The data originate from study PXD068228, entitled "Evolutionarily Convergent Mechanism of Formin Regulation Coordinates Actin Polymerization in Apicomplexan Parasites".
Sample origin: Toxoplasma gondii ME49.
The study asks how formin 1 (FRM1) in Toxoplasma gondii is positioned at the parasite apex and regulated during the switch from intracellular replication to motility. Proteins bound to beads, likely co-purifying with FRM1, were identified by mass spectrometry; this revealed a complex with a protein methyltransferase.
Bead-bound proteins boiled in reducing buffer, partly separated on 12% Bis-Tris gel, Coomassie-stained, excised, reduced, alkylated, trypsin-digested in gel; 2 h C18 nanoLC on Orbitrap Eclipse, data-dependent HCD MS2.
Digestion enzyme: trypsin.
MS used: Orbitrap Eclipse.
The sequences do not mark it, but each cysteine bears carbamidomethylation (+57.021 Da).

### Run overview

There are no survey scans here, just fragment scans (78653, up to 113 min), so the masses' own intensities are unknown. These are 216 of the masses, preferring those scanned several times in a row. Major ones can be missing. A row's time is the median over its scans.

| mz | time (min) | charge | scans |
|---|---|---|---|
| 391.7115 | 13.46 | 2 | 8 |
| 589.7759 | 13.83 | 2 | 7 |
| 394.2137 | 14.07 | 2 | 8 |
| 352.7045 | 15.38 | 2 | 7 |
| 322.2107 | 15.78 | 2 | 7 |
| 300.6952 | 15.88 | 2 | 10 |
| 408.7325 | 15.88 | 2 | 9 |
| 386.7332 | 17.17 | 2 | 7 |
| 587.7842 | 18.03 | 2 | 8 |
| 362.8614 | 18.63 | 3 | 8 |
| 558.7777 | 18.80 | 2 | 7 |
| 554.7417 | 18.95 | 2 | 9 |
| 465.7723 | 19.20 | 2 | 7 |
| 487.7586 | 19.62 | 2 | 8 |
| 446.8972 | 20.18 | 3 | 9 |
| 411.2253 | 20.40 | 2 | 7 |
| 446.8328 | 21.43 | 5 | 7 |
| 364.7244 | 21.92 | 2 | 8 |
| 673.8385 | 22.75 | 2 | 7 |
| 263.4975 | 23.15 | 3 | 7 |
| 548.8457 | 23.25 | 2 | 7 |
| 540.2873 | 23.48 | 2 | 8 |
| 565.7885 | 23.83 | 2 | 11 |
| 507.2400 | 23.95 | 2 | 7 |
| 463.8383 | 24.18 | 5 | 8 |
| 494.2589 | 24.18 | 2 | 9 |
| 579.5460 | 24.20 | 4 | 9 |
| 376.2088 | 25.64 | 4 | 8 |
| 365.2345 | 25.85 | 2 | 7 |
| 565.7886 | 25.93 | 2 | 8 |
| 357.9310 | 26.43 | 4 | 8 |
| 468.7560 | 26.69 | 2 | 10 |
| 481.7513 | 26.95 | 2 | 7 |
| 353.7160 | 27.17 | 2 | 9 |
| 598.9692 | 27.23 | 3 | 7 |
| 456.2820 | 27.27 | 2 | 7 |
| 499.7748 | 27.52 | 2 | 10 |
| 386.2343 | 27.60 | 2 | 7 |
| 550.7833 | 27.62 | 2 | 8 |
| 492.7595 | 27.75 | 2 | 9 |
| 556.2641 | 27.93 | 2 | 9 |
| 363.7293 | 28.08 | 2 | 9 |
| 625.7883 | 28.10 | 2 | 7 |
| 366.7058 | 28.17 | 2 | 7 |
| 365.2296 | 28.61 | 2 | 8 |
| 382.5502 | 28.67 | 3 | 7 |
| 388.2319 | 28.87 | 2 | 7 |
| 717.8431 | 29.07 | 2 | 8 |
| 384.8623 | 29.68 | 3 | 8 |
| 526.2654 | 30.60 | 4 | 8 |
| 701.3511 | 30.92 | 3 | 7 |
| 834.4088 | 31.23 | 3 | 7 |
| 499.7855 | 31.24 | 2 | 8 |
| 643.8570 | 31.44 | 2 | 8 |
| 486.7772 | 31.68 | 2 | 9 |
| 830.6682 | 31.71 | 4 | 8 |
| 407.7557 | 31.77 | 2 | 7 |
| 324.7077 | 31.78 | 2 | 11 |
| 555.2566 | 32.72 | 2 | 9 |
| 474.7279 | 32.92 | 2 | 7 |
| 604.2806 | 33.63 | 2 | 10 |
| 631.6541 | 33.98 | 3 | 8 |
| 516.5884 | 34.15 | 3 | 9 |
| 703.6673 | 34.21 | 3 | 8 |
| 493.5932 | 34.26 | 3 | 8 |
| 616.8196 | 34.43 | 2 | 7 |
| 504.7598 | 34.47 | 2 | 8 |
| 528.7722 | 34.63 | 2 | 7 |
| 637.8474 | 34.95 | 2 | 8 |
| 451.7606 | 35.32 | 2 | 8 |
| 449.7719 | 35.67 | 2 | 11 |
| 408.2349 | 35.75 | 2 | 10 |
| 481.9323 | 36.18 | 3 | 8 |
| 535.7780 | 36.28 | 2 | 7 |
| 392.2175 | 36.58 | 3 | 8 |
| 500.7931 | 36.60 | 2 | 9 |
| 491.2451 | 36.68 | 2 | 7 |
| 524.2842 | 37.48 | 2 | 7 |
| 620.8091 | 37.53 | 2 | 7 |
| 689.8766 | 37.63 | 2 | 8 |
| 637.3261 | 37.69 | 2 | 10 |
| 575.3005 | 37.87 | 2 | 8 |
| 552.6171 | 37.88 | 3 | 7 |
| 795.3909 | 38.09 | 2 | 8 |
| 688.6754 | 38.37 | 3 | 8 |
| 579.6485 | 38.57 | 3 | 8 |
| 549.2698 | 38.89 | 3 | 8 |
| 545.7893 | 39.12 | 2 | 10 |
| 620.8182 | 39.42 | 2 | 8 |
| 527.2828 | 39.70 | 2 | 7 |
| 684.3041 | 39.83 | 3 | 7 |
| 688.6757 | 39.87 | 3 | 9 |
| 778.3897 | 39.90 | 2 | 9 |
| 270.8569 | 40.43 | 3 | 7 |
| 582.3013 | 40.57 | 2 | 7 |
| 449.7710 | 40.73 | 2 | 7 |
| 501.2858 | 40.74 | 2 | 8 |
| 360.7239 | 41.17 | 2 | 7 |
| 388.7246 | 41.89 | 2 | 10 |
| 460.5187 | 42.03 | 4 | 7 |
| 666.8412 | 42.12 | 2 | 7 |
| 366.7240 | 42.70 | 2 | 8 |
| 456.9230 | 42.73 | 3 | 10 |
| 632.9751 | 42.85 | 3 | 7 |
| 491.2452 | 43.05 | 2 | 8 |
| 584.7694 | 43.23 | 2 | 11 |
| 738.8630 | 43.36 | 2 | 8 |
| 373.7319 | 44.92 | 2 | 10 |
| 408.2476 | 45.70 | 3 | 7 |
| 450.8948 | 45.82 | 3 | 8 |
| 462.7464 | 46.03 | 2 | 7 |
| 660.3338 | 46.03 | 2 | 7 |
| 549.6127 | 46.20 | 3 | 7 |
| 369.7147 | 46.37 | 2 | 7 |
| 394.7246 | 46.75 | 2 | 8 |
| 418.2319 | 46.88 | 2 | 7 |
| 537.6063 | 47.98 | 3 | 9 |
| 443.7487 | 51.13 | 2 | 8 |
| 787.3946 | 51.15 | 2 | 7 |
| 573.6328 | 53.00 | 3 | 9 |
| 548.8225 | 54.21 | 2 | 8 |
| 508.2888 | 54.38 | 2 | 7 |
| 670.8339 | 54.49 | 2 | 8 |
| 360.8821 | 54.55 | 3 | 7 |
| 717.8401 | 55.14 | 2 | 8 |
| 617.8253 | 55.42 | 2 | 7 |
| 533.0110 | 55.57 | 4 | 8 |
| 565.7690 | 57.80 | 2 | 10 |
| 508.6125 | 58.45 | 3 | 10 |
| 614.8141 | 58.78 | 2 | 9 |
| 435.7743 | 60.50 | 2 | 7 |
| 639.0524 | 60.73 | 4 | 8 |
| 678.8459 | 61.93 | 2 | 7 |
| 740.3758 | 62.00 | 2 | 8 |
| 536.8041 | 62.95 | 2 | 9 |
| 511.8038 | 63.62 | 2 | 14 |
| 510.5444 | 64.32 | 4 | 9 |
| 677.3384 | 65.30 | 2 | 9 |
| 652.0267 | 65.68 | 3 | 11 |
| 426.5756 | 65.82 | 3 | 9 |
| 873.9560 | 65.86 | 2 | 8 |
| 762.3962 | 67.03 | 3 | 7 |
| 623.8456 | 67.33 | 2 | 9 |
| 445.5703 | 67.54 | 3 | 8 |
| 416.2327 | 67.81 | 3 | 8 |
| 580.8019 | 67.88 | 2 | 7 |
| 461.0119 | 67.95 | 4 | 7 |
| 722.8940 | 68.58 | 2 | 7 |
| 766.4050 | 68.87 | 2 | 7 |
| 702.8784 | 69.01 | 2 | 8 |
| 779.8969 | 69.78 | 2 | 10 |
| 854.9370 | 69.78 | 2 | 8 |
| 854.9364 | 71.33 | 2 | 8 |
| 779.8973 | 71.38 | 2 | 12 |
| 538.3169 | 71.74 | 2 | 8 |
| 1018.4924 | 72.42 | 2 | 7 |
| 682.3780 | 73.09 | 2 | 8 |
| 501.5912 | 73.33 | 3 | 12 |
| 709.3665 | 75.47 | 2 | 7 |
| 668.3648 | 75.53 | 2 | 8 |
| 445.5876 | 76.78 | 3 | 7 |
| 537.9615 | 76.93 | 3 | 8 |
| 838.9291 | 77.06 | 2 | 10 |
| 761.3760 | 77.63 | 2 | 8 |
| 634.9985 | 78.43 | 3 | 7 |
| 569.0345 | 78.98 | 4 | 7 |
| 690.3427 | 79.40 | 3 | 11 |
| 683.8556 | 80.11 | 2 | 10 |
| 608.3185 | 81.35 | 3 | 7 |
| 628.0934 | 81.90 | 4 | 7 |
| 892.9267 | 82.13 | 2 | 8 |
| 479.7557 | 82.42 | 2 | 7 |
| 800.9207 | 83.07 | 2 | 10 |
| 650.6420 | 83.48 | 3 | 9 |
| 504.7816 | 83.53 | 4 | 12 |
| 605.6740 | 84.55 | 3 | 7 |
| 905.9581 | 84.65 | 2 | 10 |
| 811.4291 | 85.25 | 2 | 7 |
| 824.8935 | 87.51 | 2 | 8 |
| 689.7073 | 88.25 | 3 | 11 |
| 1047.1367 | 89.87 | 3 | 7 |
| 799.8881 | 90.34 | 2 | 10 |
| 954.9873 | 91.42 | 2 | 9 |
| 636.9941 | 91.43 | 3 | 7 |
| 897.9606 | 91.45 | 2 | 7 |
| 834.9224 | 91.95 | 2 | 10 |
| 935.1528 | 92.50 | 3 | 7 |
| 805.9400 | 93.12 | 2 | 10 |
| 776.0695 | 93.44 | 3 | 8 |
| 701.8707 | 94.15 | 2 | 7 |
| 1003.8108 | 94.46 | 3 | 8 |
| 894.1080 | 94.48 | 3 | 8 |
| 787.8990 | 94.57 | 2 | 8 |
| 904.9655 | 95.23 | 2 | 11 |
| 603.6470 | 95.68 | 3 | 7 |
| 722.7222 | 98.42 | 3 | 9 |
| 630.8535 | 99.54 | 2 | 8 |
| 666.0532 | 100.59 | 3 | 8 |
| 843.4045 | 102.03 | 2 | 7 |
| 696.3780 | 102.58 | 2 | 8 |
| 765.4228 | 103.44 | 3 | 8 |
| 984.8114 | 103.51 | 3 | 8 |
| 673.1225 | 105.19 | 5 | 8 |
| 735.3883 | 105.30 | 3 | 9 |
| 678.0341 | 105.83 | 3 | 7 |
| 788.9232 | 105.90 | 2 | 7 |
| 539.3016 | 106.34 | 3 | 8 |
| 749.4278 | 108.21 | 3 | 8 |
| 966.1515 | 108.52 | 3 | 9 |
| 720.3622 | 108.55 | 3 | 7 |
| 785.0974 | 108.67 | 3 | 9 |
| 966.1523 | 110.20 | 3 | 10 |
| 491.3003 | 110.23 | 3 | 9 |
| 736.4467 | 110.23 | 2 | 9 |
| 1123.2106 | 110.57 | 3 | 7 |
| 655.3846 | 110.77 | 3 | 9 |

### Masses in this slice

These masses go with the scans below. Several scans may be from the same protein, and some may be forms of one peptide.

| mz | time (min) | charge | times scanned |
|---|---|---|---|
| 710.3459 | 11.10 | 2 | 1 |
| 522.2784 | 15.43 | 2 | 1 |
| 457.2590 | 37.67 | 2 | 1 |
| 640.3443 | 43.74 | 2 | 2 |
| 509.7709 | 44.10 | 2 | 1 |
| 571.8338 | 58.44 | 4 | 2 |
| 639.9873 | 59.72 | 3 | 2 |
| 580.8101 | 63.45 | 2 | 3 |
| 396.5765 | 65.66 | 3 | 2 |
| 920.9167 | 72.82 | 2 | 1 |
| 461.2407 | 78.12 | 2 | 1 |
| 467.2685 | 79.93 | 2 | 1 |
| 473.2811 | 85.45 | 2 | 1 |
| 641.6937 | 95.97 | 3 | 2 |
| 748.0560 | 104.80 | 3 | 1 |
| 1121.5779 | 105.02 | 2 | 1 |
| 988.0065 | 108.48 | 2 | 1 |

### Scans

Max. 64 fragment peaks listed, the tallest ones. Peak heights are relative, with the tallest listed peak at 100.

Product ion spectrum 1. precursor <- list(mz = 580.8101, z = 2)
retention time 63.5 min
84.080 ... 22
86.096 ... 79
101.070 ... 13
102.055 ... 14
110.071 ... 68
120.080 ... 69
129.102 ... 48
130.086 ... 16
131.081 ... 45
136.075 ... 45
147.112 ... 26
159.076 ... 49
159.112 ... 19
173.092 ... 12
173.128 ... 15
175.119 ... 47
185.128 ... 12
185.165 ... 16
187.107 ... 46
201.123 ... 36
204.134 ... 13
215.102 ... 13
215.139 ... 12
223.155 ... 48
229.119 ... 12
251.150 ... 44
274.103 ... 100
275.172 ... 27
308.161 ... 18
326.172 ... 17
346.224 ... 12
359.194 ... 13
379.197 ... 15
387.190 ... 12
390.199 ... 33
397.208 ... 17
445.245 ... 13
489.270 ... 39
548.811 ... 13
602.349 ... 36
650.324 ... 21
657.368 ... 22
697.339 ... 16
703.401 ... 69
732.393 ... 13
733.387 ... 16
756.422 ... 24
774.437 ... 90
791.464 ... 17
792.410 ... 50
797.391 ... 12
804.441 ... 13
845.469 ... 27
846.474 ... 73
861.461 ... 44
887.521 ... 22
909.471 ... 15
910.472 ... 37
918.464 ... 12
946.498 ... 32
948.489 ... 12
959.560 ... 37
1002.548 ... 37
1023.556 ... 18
Rank 1: SADLATLVDAGK
Assignment confidence: 0.99
Source protein: Fcf2 pre-rRNA processing protein (TGME49_211470, A0A125YR87)
Fragment matches: K-NH3 immonium 84.080, L/I immonium 86.096, y1-H2O 129.102, y1-NH3 130.086, a2 131.081, y1 147.112, b2 159.076, y2-NH3 187.107, y2 204.134, b3 274.103, y3 275.172, a4 359.194, b4 387.190, y4 390.199, y5 489.270, y6 602.349, y7 703.401, y8-H2O 756.422, y8 774.437, y9 887.521, y10 1002.548

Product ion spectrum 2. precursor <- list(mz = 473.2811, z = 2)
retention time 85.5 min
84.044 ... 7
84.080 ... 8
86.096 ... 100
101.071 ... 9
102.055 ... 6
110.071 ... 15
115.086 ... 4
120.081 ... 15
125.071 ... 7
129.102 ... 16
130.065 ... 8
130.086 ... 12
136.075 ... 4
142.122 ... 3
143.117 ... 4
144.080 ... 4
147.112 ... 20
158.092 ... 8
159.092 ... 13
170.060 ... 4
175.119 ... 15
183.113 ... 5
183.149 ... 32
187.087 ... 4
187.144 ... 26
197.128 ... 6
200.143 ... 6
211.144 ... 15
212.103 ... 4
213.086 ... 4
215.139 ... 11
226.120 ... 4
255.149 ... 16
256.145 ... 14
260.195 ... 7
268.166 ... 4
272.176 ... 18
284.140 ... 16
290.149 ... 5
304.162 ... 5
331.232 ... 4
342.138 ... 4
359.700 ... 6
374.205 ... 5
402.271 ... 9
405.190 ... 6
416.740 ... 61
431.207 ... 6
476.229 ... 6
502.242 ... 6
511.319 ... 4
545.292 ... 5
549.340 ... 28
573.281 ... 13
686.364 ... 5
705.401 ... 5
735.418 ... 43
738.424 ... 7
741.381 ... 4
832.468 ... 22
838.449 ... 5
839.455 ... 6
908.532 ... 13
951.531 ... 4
Rank 1: LPWFAALK
Assignment confidence: 0.99
Source protein: CBF/Mak21 family protein (TGME49_313990, S8ERA3)
Fragment matches: K-NH3 immonium 84.080, L/I immonium 86.096, F immonium 120.081, y1-H2O 129.102, y1-NH3 130.086, y1 147.112, W immonium 159.092, a2 183.149, b2 211.144, internal PW-CO 256.145, y2 260.195, internal PW 284.140, internal FAA 290.149, y3 331.232, y6-NH3^2 359.700, y4 402.271, internal WFA 405.190, y7^2 416.740, internal PWF 431.207, internal WFAA 476.229, internal PWFA 502.242, y5 549.340, internal PWFAA 573.281, b6 686.364, y6 735.418, y7 832.468

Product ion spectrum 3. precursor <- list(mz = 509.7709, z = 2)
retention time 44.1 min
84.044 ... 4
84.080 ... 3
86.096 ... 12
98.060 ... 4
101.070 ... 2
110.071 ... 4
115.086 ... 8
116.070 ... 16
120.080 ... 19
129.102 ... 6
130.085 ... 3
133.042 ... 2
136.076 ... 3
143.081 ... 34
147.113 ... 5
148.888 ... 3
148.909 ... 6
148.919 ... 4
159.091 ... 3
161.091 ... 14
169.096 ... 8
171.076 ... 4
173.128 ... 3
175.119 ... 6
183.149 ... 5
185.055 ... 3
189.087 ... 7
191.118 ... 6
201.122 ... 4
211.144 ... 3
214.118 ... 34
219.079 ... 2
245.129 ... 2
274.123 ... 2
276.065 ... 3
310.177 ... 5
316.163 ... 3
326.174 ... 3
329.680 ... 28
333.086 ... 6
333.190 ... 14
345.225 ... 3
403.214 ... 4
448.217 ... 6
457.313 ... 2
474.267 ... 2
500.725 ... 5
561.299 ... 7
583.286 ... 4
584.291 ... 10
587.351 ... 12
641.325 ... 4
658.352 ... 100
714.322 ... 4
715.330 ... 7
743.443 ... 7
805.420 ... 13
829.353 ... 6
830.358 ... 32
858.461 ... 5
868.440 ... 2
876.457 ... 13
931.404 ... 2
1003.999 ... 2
Rank 1: AAAFPLDSAR
Assignment confidence: 0.99
Source protein: CBF/Mak21 family protein (TGME49_313990, S8ERA3)
Fragment matches: L/I immonium 86.096, a2 115.086, F immonium 120.080, b2 143.081, y1 175.119, internal PL-CO 183.149, internal PL 211.144, b3 214.118, internal FP 245.129, y3-NH3 316.163, internal PLD 326.174, y6^2 329.680, y3 333.190, y7^2 403.214, y4 448.217, y5 561.299, y6-NH3 641.325, y6 658.352, y7 805.420, y8 876.457

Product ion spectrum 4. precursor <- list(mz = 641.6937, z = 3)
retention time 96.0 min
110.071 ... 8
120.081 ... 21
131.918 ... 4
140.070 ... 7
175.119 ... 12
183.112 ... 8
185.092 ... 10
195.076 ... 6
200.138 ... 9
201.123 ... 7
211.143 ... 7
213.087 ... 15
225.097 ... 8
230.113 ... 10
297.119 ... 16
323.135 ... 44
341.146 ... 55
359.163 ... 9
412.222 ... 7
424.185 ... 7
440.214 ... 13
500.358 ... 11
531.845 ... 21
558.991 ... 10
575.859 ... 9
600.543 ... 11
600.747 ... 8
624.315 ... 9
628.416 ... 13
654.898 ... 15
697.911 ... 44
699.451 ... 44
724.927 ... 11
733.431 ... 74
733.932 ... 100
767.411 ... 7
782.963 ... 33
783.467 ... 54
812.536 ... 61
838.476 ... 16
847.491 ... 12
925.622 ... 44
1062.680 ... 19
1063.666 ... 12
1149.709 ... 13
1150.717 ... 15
Rank 1: ETQVASSASHLLAQLLVR
Assignment confidence: 0.99
Source protein: CBF/Mak21 family protein (TGME49_313990, S8ERA3)
Fragment matches: H immonium 110.071, y1 175.119, b2-H2O 213.087, internal SH 225.097, internal TQ 230.113, b3-H2O 341.146, b4-H2O 440.214, y4 500.358, y9^2 531.845, y5 628.416, y13^2 697.911, y6 699.451, y14^2 733.431, y14^2 isotope 733.932, y15^2 782.963, y15^2 isotope 783.467, y7 812.536, y16-NH3^2 838.476, y8 925.622, y9 1062.680, y10 1149.709, y10 isotope 1150.717

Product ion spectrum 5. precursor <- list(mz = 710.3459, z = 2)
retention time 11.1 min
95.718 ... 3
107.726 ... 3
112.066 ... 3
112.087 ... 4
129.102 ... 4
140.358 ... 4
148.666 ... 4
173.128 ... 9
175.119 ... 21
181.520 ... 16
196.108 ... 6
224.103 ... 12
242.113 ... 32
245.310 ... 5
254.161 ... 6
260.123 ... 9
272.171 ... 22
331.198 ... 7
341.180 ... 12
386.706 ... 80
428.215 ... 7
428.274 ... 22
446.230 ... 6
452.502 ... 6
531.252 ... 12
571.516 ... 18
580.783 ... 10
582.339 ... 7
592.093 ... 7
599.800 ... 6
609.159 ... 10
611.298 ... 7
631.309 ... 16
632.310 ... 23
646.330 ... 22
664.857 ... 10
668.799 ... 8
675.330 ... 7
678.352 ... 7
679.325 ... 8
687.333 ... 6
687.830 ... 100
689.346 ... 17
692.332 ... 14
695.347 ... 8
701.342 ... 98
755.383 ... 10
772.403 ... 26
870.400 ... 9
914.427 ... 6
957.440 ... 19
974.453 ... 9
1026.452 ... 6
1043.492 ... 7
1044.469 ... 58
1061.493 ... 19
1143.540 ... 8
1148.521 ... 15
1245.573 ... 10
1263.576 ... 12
Rank 1: GTTVSSDSQERPR
Assignment confidence: 0.99
Source protein: CBF/Mak21 family protein (TGME49_313990, S8ERA3)
Fragment matches: R-NH3 immonium 112.087, y1 175.119, b3-H2O 242.113, y2-H2O 254.161, b3 260.123, y2 272.171, b4-H2O 341.180, y6^2 386.706, b5-H2O 428.215, y3 428.274, b5 446.230, y9^2 531.252, y10^2 580.783, y11^2 631.309, prec-H2O^2 701.342, y6-NH3 755.383, y6 772.403, y7-NH3 870.400, y8-NH3 957.440, y8 974.453, y9-H2O 1043.492, y9-NH3 1044.469, y9 1061.493, y10-NH3 1143.540, b11 1148.521, b12 1245.573

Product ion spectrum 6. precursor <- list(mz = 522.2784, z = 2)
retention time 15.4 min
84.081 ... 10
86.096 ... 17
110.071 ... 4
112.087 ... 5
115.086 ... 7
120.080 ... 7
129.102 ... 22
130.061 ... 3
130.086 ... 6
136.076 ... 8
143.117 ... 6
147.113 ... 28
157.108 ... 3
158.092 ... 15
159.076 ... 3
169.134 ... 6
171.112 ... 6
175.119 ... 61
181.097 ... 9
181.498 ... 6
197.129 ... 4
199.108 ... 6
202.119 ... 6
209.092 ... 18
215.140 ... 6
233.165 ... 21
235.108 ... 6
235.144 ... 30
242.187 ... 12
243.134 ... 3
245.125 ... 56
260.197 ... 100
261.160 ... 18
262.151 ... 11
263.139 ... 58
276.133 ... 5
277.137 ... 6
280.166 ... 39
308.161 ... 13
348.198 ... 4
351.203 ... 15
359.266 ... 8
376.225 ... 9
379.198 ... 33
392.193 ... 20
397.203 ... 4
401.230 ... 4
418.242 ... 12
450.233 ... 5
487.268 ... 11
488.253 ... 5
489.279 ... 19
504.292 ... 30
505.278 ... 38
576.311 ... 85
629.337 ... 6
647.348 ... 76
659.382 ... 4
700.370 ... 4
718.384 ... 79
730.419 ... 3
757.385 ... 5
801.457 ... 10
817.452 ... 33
Rank 1: EPVAASATAAR
Assignment confidence: 0.99
Source protein: CBF/Mak21 family protein (TGME49_313990, S8ERA3)
Fragment matches: R-NH3 immonium 112.087, y1-H2O 157.108, y1-NH3 158.092, y1 175.119, a2 199.108, b2-H2O 209.092, b3-H2O 308.161, b4-H2O 379.198, y4 418.242, b5-H2O 450.233, y5 489.279, y6 576.311, y7-H2O 629.337, y7 647.348, y8-H2O 700.370, y8 718.384, y9 817.452

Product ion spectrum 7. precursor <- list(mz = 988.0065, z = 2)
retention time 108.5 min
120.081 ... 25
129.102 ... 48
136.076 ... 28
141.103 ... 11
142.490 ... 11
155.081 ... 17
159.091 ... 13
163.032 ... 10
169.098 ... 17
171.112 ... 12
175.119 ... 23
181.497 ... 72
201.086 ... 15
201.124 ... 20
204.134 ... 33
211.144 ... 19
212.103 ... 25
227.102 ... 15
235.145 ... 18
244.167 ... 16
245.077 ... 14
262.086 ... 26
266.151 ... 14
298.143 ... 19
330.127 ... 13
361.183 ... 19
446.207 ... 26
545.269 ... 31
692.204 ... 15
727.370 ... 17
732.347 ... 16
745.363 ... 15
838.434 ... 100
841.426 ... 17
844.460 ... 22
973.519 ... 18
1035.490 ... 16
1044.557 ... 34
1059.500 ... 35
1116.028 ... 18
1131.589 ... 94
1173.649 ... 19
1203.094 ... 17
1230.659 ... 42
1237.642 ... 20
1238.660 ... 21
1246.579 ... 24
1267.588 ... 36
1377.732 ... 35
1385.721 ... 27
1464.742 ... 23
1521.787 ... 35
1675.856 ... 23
Rank 1: LGEPGGSFVSAEGLEDLLKG
Assignment confidence: 0.99
Source protein: CBF/Mak21 family protein (TGME49_313990, S8ERA3)
Fragment matches: F immonium 120.081, b2 171.112, y2 204.134, internal PGG 212.103, internal PGGSF 446.207, internal PGGSFV 545.269, b8 745.363, y17^2 838.434, y9 973.519, y10 1044.557, y11 1131.589, y12 1230.659, y13 1377.732, y14 1464.742, y15 1521.787, y17 1675.856

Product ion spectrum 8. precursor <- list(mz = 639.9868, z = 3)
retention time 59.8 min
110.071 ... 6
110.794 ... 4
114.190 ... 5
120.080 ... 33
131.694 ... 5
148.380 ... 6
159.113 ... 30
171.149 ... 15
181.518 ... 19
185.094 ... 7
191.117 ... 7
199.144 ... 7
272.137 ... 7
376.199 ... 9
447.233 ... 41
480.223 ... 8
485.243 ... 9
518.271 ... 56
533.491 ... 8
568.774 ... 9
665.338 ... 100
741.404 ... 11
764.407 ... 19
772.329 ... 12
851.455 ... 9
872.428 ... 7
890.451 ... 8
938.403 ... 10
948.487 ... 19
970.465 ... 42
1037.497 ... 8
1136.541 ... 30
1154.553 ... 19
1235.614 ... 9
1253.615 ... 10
Rank 1: VVYEHLNDPSVFAASNR
Assignment confidence: 0.99
Source protein: CBF/Mak21 family protein (TGME49_313990, S8ERA3)
Fragment matches: H immonium 110.071, F immonium 120.080, a2 171.149, internal PS 185.094, b2 199.144, y2-NH3 272.137, y3 376.199, y4 447.233, internal HLND 480.223, y5 518.271, b10-H2O^2 568.774, y6 665.338, b6 741.404, y7 764.407, b16^2 872.428, y9 948.487, b8 970.465, b10-H2O 1136.541, b10 1154.553, b11-H2O 1235.614, b11 1253.615

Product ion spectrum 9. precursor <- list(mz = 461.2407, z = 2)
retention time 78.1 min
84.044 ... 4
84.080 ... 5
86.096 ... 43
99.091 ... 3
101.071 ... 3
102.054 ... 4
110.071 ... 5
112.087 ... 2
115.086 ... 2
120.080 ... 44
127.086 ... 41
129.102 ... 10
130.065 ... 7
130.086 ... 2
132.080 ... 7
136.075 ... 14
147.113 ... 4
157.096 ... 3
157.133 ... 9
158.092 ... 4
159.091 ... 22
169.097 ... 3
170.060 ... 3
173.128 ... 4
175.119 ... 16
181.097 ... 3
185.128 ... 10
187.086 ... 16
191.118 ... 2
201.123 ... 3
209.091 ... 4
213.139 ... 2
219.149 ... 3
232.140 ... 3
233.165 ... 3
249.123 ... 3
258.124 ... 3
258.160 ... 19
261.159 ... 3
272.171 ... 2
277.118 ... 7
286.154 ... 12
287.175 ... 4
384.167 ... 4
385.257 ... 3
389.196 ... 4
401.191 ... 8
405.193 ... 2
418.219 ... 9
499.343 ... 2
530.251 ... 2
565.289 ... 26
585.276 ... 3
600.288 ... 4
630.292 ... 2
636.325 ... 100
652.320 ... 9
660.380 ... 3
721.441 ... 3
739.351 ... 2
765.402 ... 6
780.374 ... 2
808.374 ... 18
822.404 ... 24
Rank 1: VWAFWGR
Assignment confidence: 0.99
Source protein: CBF/Mak21 family protein (TGME49_313990, S8ERA3)
Fragment matches: R-NH3 immonium 112.087, F immonium 120.080, y1-NH3 158.092, W immonium 159.091, y1 175.119, y2 232.140, internal WA 258.124, a2 258.160, b2 286.154, y3-NH3 401.191, internal WAF 405.193, y3 418.219, y4 565.289, y5 636.325, y6 822.404

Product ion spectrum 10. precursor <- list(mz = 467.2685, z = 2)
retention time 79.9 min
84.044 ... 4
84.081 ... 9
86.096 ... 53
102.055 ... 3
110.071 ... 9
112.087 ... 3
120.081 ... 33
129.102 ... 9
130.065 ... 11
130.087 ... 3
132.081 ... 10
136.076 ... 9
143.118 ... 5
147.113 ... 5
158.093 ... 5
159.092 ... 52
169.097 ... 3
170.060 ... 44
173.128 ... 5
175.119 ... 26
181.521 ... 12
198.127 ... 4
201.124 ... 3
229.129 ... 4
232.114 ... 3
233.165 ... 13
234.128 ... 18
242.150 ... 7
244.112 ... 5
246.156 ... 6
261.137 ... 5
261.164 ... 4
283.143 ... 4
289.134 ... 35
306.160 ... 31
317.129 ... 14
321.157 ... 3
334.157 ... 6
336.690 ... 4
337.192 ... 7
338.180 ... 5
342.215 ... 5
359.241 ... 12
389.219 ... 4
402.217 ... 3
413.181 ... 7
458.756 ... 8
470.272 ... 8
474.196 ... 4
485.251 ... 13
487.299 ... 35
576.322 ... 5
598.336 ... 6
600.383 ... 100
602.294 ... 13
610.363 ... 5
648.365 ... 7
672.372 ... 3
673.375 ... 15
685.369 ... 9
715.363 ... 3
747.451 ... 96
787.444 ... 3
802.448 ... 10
Rank 1: WFLQLAR
Assignment confidence: 0.99
Source protein: CBF/Mak21 family protein (TGME49_313990, S8ERA3)
Fragment matches: Q-NH3 immonium 84.044, L/I immonium 86.096, R-NH3 immonium 112.087, F immonium 120.081, y1-NH3 158.093, W immonium 159.092, y1 175.119, y2-NH3 229.129, internal LQ 242.150, y2 246.156, a2 306.160, b2 334.157, y3-NH3 342.215, y3 359.241, internal FLQ 389.219, prec-NH3^2 458.756, y4-NH3 470.272, y4 487.299, y5 600.383, y6 747.451

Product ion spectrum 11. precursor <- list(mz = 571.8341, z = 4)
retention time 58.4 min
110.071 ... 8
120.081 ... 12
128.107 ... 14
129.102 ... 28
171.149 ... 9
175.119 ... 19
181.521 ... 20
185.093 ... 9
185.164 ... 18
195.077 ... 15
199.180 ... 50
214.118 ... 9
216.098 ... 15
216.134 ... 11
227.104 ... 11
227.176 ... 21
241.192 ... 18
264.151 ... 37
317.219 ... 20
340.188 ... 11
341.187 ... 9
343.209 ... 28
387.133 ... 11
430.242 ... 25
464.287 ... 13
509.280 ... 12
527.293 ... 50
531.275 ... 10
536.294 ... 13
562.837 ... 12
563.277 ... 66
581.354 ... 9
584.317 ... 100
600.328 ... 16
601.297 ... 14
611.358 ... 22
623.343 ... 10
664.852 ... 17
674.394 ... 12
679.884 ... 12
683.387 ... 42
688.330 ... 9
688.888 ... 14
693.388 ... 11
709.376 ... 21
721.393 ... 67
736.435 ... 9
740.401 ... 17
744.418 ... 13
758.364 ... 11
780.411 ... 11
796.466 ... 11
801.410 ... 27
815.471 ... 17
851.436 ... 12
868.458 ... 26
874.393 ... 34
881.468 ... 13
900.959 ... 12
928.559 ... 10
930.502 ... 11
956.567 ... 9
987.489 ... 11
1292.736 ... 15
Rank 1: LLGTVSGVHKPQGTLLVGPSPAR
Assignment confidence: 0.90
Source protein: Fcf2 pre-rRNA processing protein (TGME49_211470, A0A125YR87)
Fragment matches: H immonium 110.071, y1 175.119, a2 199.180, b2 227.176, y5^2 264.151, y3 343.209, y4 430.242, y5-H2O 509.280, y5 527.293, y6 584.317, y7 683.387, y8 796.466, y13 1292.736

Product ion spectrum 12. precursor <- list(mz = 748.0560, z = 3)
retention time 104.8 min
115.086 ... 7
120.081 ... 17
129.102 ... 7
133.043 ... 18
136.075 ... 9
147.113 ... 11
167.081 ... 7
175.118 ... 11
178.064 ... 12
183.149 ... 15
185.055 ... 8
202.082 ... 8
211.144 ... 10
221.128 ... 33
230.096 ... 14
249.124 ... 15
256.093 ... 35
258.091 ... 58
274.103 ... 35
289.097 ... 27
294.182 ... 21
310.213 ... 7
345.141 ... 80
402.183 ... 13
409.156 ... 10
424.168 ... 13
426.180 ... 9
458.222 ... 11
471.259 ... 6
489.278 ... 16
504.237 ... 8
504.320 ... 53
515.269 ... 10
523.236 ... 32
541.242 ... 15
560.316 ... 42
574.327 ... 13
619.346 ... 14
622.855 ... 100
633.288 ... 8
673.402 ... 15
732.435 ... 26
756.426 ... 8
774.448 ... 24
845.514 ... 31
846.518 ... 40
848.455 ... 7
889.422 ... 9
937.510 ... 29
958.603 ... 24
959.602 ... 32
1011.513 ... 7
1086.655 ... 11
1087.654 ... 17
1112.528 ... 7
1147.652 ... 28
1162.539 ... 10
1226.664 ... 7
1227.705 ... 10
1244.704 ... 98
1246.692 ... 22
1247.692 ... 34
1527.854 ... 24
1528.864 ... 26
Rank 1: DSAAIPCPSVPPLYTLASLNR
Assignment confidence: 0.99
Source protein: CBF/Mak21 family protein (TGME49_313990, S8ERA3)
Fragment matches: C(cam) immonium 133.043, Y immonium 136.075, y1 175.118, internal IP-CO 183.149, b2-H2O 185.055, internal IP 211.144, internal PC-CO 230.096, b3-H2O 256.093, internal PC 258.091, b3 274.103, internal VPP 294.182, b4 345.141, b5 458.222, internal PPLY 471.259, y4 489.278, internal PCPSV 541.242, y5 560.316, y10^2 574.327, y11^2 622.855, y6 673.402, y7 774.448, y8 937.510, y10 1147.652, y11 1244.704, y14 1527.854, y14 isotope 1528.864

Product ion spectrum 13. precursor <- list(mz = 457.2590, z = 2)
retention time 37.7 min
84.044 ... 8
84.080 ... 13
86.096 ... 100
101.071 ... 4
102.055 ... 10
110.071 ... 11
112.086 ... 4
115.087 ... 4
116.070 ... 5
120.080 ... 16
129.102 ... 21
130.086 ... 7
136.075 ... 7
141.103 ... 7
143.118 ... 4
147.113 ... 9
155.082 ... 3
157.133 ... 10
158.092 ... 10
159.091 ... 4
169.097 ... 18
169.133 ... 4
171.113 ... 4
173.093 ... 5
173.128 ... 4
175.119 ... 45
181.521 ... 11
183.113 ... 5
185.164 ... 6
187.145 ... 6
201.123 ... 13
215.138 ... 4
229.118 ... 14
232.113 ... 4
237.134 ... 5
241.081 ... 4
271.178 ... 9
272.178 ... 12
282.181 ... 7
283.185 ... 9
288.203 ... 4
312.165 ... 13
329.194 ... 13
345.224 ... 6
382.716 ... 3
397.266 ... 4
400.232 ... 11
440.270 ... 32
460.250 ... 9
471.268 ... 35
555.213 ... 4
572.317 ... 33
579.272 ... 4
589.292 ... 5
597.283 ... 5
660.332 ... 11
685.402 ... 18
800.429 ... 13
Rank 1: LDLTAAPGR
Assignment confidence: 0.99
Source protein: Fcf2 pre-rRNA processing protein (TGME49_211470, A0A125YR87)
Fragment matches: L/I immonium 86.096, R-NH3 immonium 112.086, internal AP-CO 141.103, internal PG 155.082, y1-NH3 158.092, internal AP 169.097, internal TA 173.093, y1 175.119, internal LT-CO 187.145, a2 201.123, internal LT 215.138, b2 229.118, y3-NH3 312.165, y3 329.194, y4 400.232, y5 471.268, y6 572.317, y7 685.402, y8 800.429

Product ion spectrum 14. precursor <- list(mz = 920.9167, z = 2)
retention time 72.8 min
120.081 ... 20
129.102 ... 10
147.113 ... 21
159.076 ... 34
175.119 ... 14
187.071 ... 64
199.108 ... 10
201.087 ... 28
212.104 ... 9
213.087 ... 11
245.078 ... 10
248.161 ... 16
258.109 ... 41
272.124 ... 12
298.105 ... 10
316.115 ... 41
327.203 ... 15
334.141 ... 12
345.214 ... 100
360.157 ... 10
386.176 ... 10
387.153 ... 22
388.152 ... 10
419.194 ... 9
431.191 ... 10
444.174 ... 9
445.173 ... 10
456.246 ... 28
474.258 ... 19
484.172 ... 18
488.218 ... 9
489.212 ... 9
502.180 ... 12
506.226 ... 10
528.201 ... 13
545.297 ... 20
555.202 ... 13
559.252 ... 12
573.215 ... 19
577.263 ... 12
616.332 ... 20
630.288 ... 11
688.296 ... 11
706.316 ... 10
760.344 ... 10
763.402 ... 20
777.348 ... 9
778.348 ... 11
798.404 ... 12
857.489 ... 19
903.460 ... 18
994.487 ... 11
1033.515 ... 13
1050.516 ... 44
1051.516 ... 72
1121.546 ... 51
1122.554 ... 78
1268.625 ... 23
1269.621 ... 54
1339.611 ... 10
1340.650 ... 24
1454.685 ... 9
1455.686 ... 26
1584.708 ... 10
Rank 1: DAAEDAFAGTEFAAEPTK
Assignment confidence: 0.99
Source protein: CBF/Mak21 family protein (TGME49_313990, S8ERA3)
Fragment matches: F immonium 120.081, y1-H2O 129.102, y1 147.113, a2 159.076, b2 187.071, internal PT 199.108, internal AE 201.087, internal ED 245.078, y2 248.161, b3 258.109, internal AAE 272.124, internal AED-H2O 298.105, internal AED 316.115, y3-H2O 327.203, internal DAF 334.141, y3 345.214, b4 387.153, internal EFAA 419.194, y4-H2O 456.246, y4 474.258, b5-H2O 484.172, b5 502.180, y5 545.297, b6-H2O 555.202, b6 573.215, y6 616.332, y7 763.402, y10 1050.516, y11 1121.546, y12 1268.625, y14 1454.685

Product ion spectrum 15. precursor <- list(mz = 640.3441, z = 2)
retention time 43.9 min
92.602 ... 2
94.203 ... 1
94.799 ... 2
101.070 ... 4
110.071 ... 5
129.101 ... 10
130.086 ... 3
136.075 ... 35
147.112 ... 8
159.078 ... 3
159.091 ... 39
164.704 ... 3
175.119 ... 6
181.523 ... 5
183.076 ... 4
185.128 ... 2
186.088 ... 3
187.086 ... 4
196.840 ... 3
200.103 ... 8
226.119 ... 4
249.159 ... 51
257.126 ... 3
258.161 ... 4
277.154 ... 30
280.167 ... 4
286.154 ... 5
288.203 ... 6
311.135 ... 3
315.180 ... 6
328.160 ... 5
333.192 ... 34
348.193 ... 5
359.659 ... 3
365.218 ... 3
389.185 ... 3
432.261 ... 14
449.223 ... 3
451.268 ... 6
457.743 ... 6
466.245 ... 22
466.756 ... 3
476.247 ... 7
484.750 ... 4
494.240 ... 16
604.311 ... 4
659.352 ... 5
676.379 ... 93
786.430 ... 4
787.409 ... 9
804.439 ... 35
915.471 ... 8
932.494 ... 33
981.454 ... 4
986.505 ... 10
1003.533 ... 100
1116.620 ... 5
Rank 1: YLAQQPQYLR
Assignment confidence: 0.99
Source protein: CBF/Mak21 family protein (TGME49_313990, S8ERA3)
Fragment matches: Q immonium 101.070, Y immonium 136.075, y1 175.119, internal LA 185.128, internal AQ 200.103, internal QP 226.119, a2 249.159, internal QQ 257.126, b2 277.154, y2 288.203, internal AQQ 328.160, b3 348.193, internal PQY 389.185, y3 451.268, y7^2 466.756, b4 476.247, b5 604.311, y5-NH3 659.352, y5 676.379, y6-NH3 787.409, y6 804.439, y7-NH3 915.471, y7 932.494, y8-NH3 986.505, y8 1003.533, y9 1116.620

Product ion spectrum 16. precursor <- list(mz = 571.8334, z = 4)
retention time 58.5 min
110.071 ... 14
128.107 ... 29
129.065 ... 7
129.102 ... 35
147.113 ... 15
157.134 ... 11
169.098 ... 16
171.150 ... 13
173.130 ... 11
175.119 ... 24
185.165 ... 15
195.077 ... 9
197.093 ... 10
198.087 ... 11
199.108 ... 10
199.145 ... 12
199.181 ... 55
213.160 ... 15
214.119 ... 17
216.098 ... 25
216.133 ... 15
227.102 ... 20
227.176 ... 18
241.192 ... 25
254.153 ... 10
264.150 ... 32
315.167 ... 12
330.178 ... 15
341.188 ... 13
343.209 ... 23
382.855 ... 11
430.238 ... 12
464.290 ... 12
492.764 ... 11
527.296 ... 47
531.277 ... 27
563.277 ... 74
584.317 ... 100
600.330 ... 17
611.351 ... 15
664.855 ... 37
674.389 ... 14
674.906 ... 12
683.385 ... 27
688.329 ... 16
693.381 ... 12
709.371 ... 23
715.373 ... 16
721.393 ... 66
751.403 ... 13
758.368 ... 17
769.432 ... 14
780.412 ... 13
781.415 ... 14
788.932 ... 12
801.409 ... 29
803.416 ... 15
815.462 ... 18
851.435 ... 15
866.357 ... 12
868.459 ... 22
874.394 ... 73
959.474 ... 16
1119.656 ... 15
The same precursor as scan 11 and at about the same time. Shared peaks include that scan's b2, y1, y3, y4, y5, y5^2, y6 and y7.
Rank 1: LLGTVSGVHKPQGTLLVGPSPAR
Assignment confidence: 0.90
Source protein: Fcf2 pre-rRNA processing protein (TGME49_211470, A0A125YR87)
Fragment matches: H immonium 110.071, y1 175.119, a2 199.181, b2 227.176, y5^2 264.150, y3 343.209, y4 430.238, y5 527.296, y6 584.317, y7 683.385

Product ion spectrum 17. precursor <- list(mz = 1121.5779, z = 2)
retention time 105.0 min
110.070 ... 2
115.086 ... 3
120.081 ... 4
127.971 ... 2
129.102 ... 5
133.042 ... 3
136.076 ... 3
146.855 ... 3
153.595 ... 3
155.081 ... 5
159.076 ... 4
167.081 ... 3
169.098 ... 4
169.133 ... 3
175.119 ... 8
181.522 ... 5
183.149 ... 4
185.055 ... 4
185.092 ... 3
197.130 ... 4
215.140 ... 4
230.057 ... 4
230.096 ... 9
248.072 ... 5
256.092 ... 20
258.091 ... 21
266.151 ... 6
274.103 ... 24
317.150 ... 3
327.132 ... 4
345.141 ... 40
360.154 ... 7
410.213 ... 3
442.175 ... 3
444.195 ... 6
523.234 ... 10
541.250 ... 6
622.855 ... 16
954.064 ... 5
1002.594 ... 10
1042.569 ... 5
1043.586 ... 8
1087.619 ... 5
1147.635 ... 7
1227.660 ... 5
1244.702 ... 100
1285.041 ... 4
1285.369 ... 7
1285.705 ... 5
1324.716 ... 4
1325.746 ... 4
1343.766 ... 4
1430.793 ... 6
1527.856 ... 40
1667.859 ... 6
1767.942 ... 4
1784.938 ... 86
Same neutral mass as scan 12, at another charge and at about the same time. Recurring here: scan 12's b3, b4, y1, y10, y11, y11^2 and y14.
Rank 1: DSAAIPCPSVPPLYTLASLNR
Assignment confidence: 0.90
Source protein: CBF/Mak21 family protein (TGME49_313990, S8ERA3)
Fragment matches: C(cam) immonium 133.042, Y immonium 136.076, internal SA 159.076, internal PS-H2O 167.081, internal VP-CO 169.133, y1 175.119, b2-H2O 185.055, internal PS 185.092, internal VP 197.130, internal TL 215.140, internal PC-CO 230.096, b3-H2O 256.092, internal PC 258.091, b3 274.103, b4-H2O 327.132, b4 345.141, internal PCPS 442.175, y11^2 622.855, y10 1147.635, y11-NH3 1227.660, y11 1244.702, y12-H2O 1325.746, y12 1343.766, y13 1430.793, y14 1527.856, y16 1784.938

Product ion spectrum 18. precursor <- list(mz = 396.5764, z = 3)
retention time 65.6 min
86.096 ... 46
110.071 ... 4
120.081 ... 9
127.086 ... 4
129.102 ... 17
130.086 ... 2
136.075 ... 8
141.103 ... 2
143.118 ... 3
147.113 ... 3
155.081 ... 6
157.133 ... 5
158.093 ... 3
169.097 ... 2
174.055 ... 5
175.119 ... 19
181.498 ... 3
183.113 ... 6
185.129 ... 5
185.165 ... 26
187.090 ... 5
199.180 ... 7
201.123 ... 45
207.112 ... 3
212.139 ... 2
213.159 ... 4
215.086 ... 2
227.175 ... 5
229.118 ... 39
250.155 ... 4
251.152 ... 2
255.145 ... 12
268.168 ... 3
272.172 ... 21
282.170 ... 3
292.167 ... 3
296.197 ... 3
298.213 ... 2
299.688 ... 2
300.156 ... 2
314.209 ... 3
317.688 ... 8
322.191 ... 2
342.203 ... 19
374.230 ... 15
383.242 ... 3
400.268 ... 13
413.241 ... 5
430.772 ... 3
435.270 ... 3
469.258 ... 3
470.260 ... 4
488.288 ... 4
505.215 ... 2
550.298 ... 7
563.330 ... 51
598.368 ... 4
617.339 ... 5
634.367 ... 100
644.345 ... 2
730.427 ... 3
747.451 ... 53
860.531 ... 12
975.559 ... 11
Rank 1: VLDLLAYKPR
Assignment confidence: 0.99
Source protein: CBF/Mak21 family protein (TGME49_313990, S8ERA3)
Fragment matches: L/I immonium 86.096, Y immonium 136.075, internal LA-CO 157.133, y1-NH3 158.093, y1 175.119, internal LA 185.129, a2 185.165, internal LL-CO 199.180, internal LD-CO 201.123, b2 213.159, internal LL 227.175, internal LD 229.118, y2-NH3 255.145, y2 272.172, y4^2 282.170, internal YK 292.167, internal LLA 298.213, y5^2 317.688, internal LDL 342.203, y6^2 374.230, y3-NH3 383.242, y3 400.268, internal DLLA 413.241, y7^2 430.772, y8^2 488.288, y4 563.330, y5-NH3 617.339, y5 634.367, y6-NH3 730.427, y6 747.451, y7 860.531, y8 975.559

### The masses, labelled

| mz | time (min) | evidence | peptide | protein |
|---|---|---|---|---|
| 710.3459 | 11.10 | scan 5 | GTTVSSDSQERPR | CBF/Mak21 family protein (S8ERA3) |
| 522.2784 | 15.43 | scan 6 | EPVAASATAAR | CBF/Mak21 family protein (S8ERA3) |
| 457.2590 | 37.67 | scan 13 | LDLTAAPGR | Fcf2 pre-rRNA processing protein (A0A125YR87) |
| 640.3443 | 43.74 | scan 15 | YLAQQPQYLR | CBF/Mak21 family protein (S8ERA3) |
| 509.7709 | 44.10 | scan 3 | AAAFPLDSAR | CBF/Mak21 family protein (S8ERA3) |
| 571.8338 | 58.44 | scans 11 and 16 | LLGTVSGVHKPQGTLLVGPSPAR | Fcf2 pre-rRNA processing protein (A0A125YR87) |
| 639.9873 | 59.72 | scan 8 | VVYEHLNDPSVFAASNR | CBF/Mak21 family protein (S8ERA3) |
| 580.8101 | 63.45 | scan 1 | SADLATLVDAGK | Fcf2 pre-rRNA processing protein (A0A125YR87) |
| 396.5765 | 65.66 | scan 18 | VLDLLAYKPR | CBF/Mak21 family protein (S8ERA3) |
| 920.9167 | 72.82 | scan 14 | DAAEDAFAGTEFAAEPTK | CBF/Mak21 family protein (S8ERA3) |
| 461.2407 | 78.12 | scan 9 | VWAFWGR | CBF/Mak21 family protein (S8ERA3) |
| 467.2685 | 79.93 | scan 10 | WFLQLAR | CBF/Mak21 family protein (S8ERA3) |
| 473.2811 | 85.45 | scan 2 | LPWFAALK | CBF/Mak21 family protein (S8ERA3) |
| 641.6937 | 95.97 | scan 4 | ETQVASSASHLLAQLLVR | CBF/Mak21 family protein (S8ERA3) |
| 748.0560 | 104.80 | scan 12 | DSAAIPCPSVPPLYTLASLNR | CBF/Mak21 family protein (S8ERA3) |
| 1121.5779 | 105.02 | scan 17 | DSAAIPCPSVPPLYTLASLNR | CBF/Mak21 family protein (S8ERA3) |
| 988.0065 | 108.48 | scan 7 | LGEPGGSFVSAEGLEDLLKG | CBF/Mak21 family protein (S8ERA3) |

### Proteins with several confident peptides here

- Scans 1, 11, 13 and 16: 3 peptides of Fcf2 pre-rRNA processing protein (TGME49_211470, A0A125YR87). These scans cover residues 196-204, 233-255 and 286-297 of its 454 residues.
- Scans 2, 3, 4, 5, 6, 7, 8, 9, 10, 12, 14, 15, 17 and 18: 13 peptides of CBF/Mak21 family protein (TGME49_313990, S8ERA3). These scans cover residues 162-169, 233-250, 264-281, 355-364, 367-373, 479-496, 748-768, 862-878, 1061-1073, 1099-1108, 1140-1149 and 1340-1359 of its 1359 residues.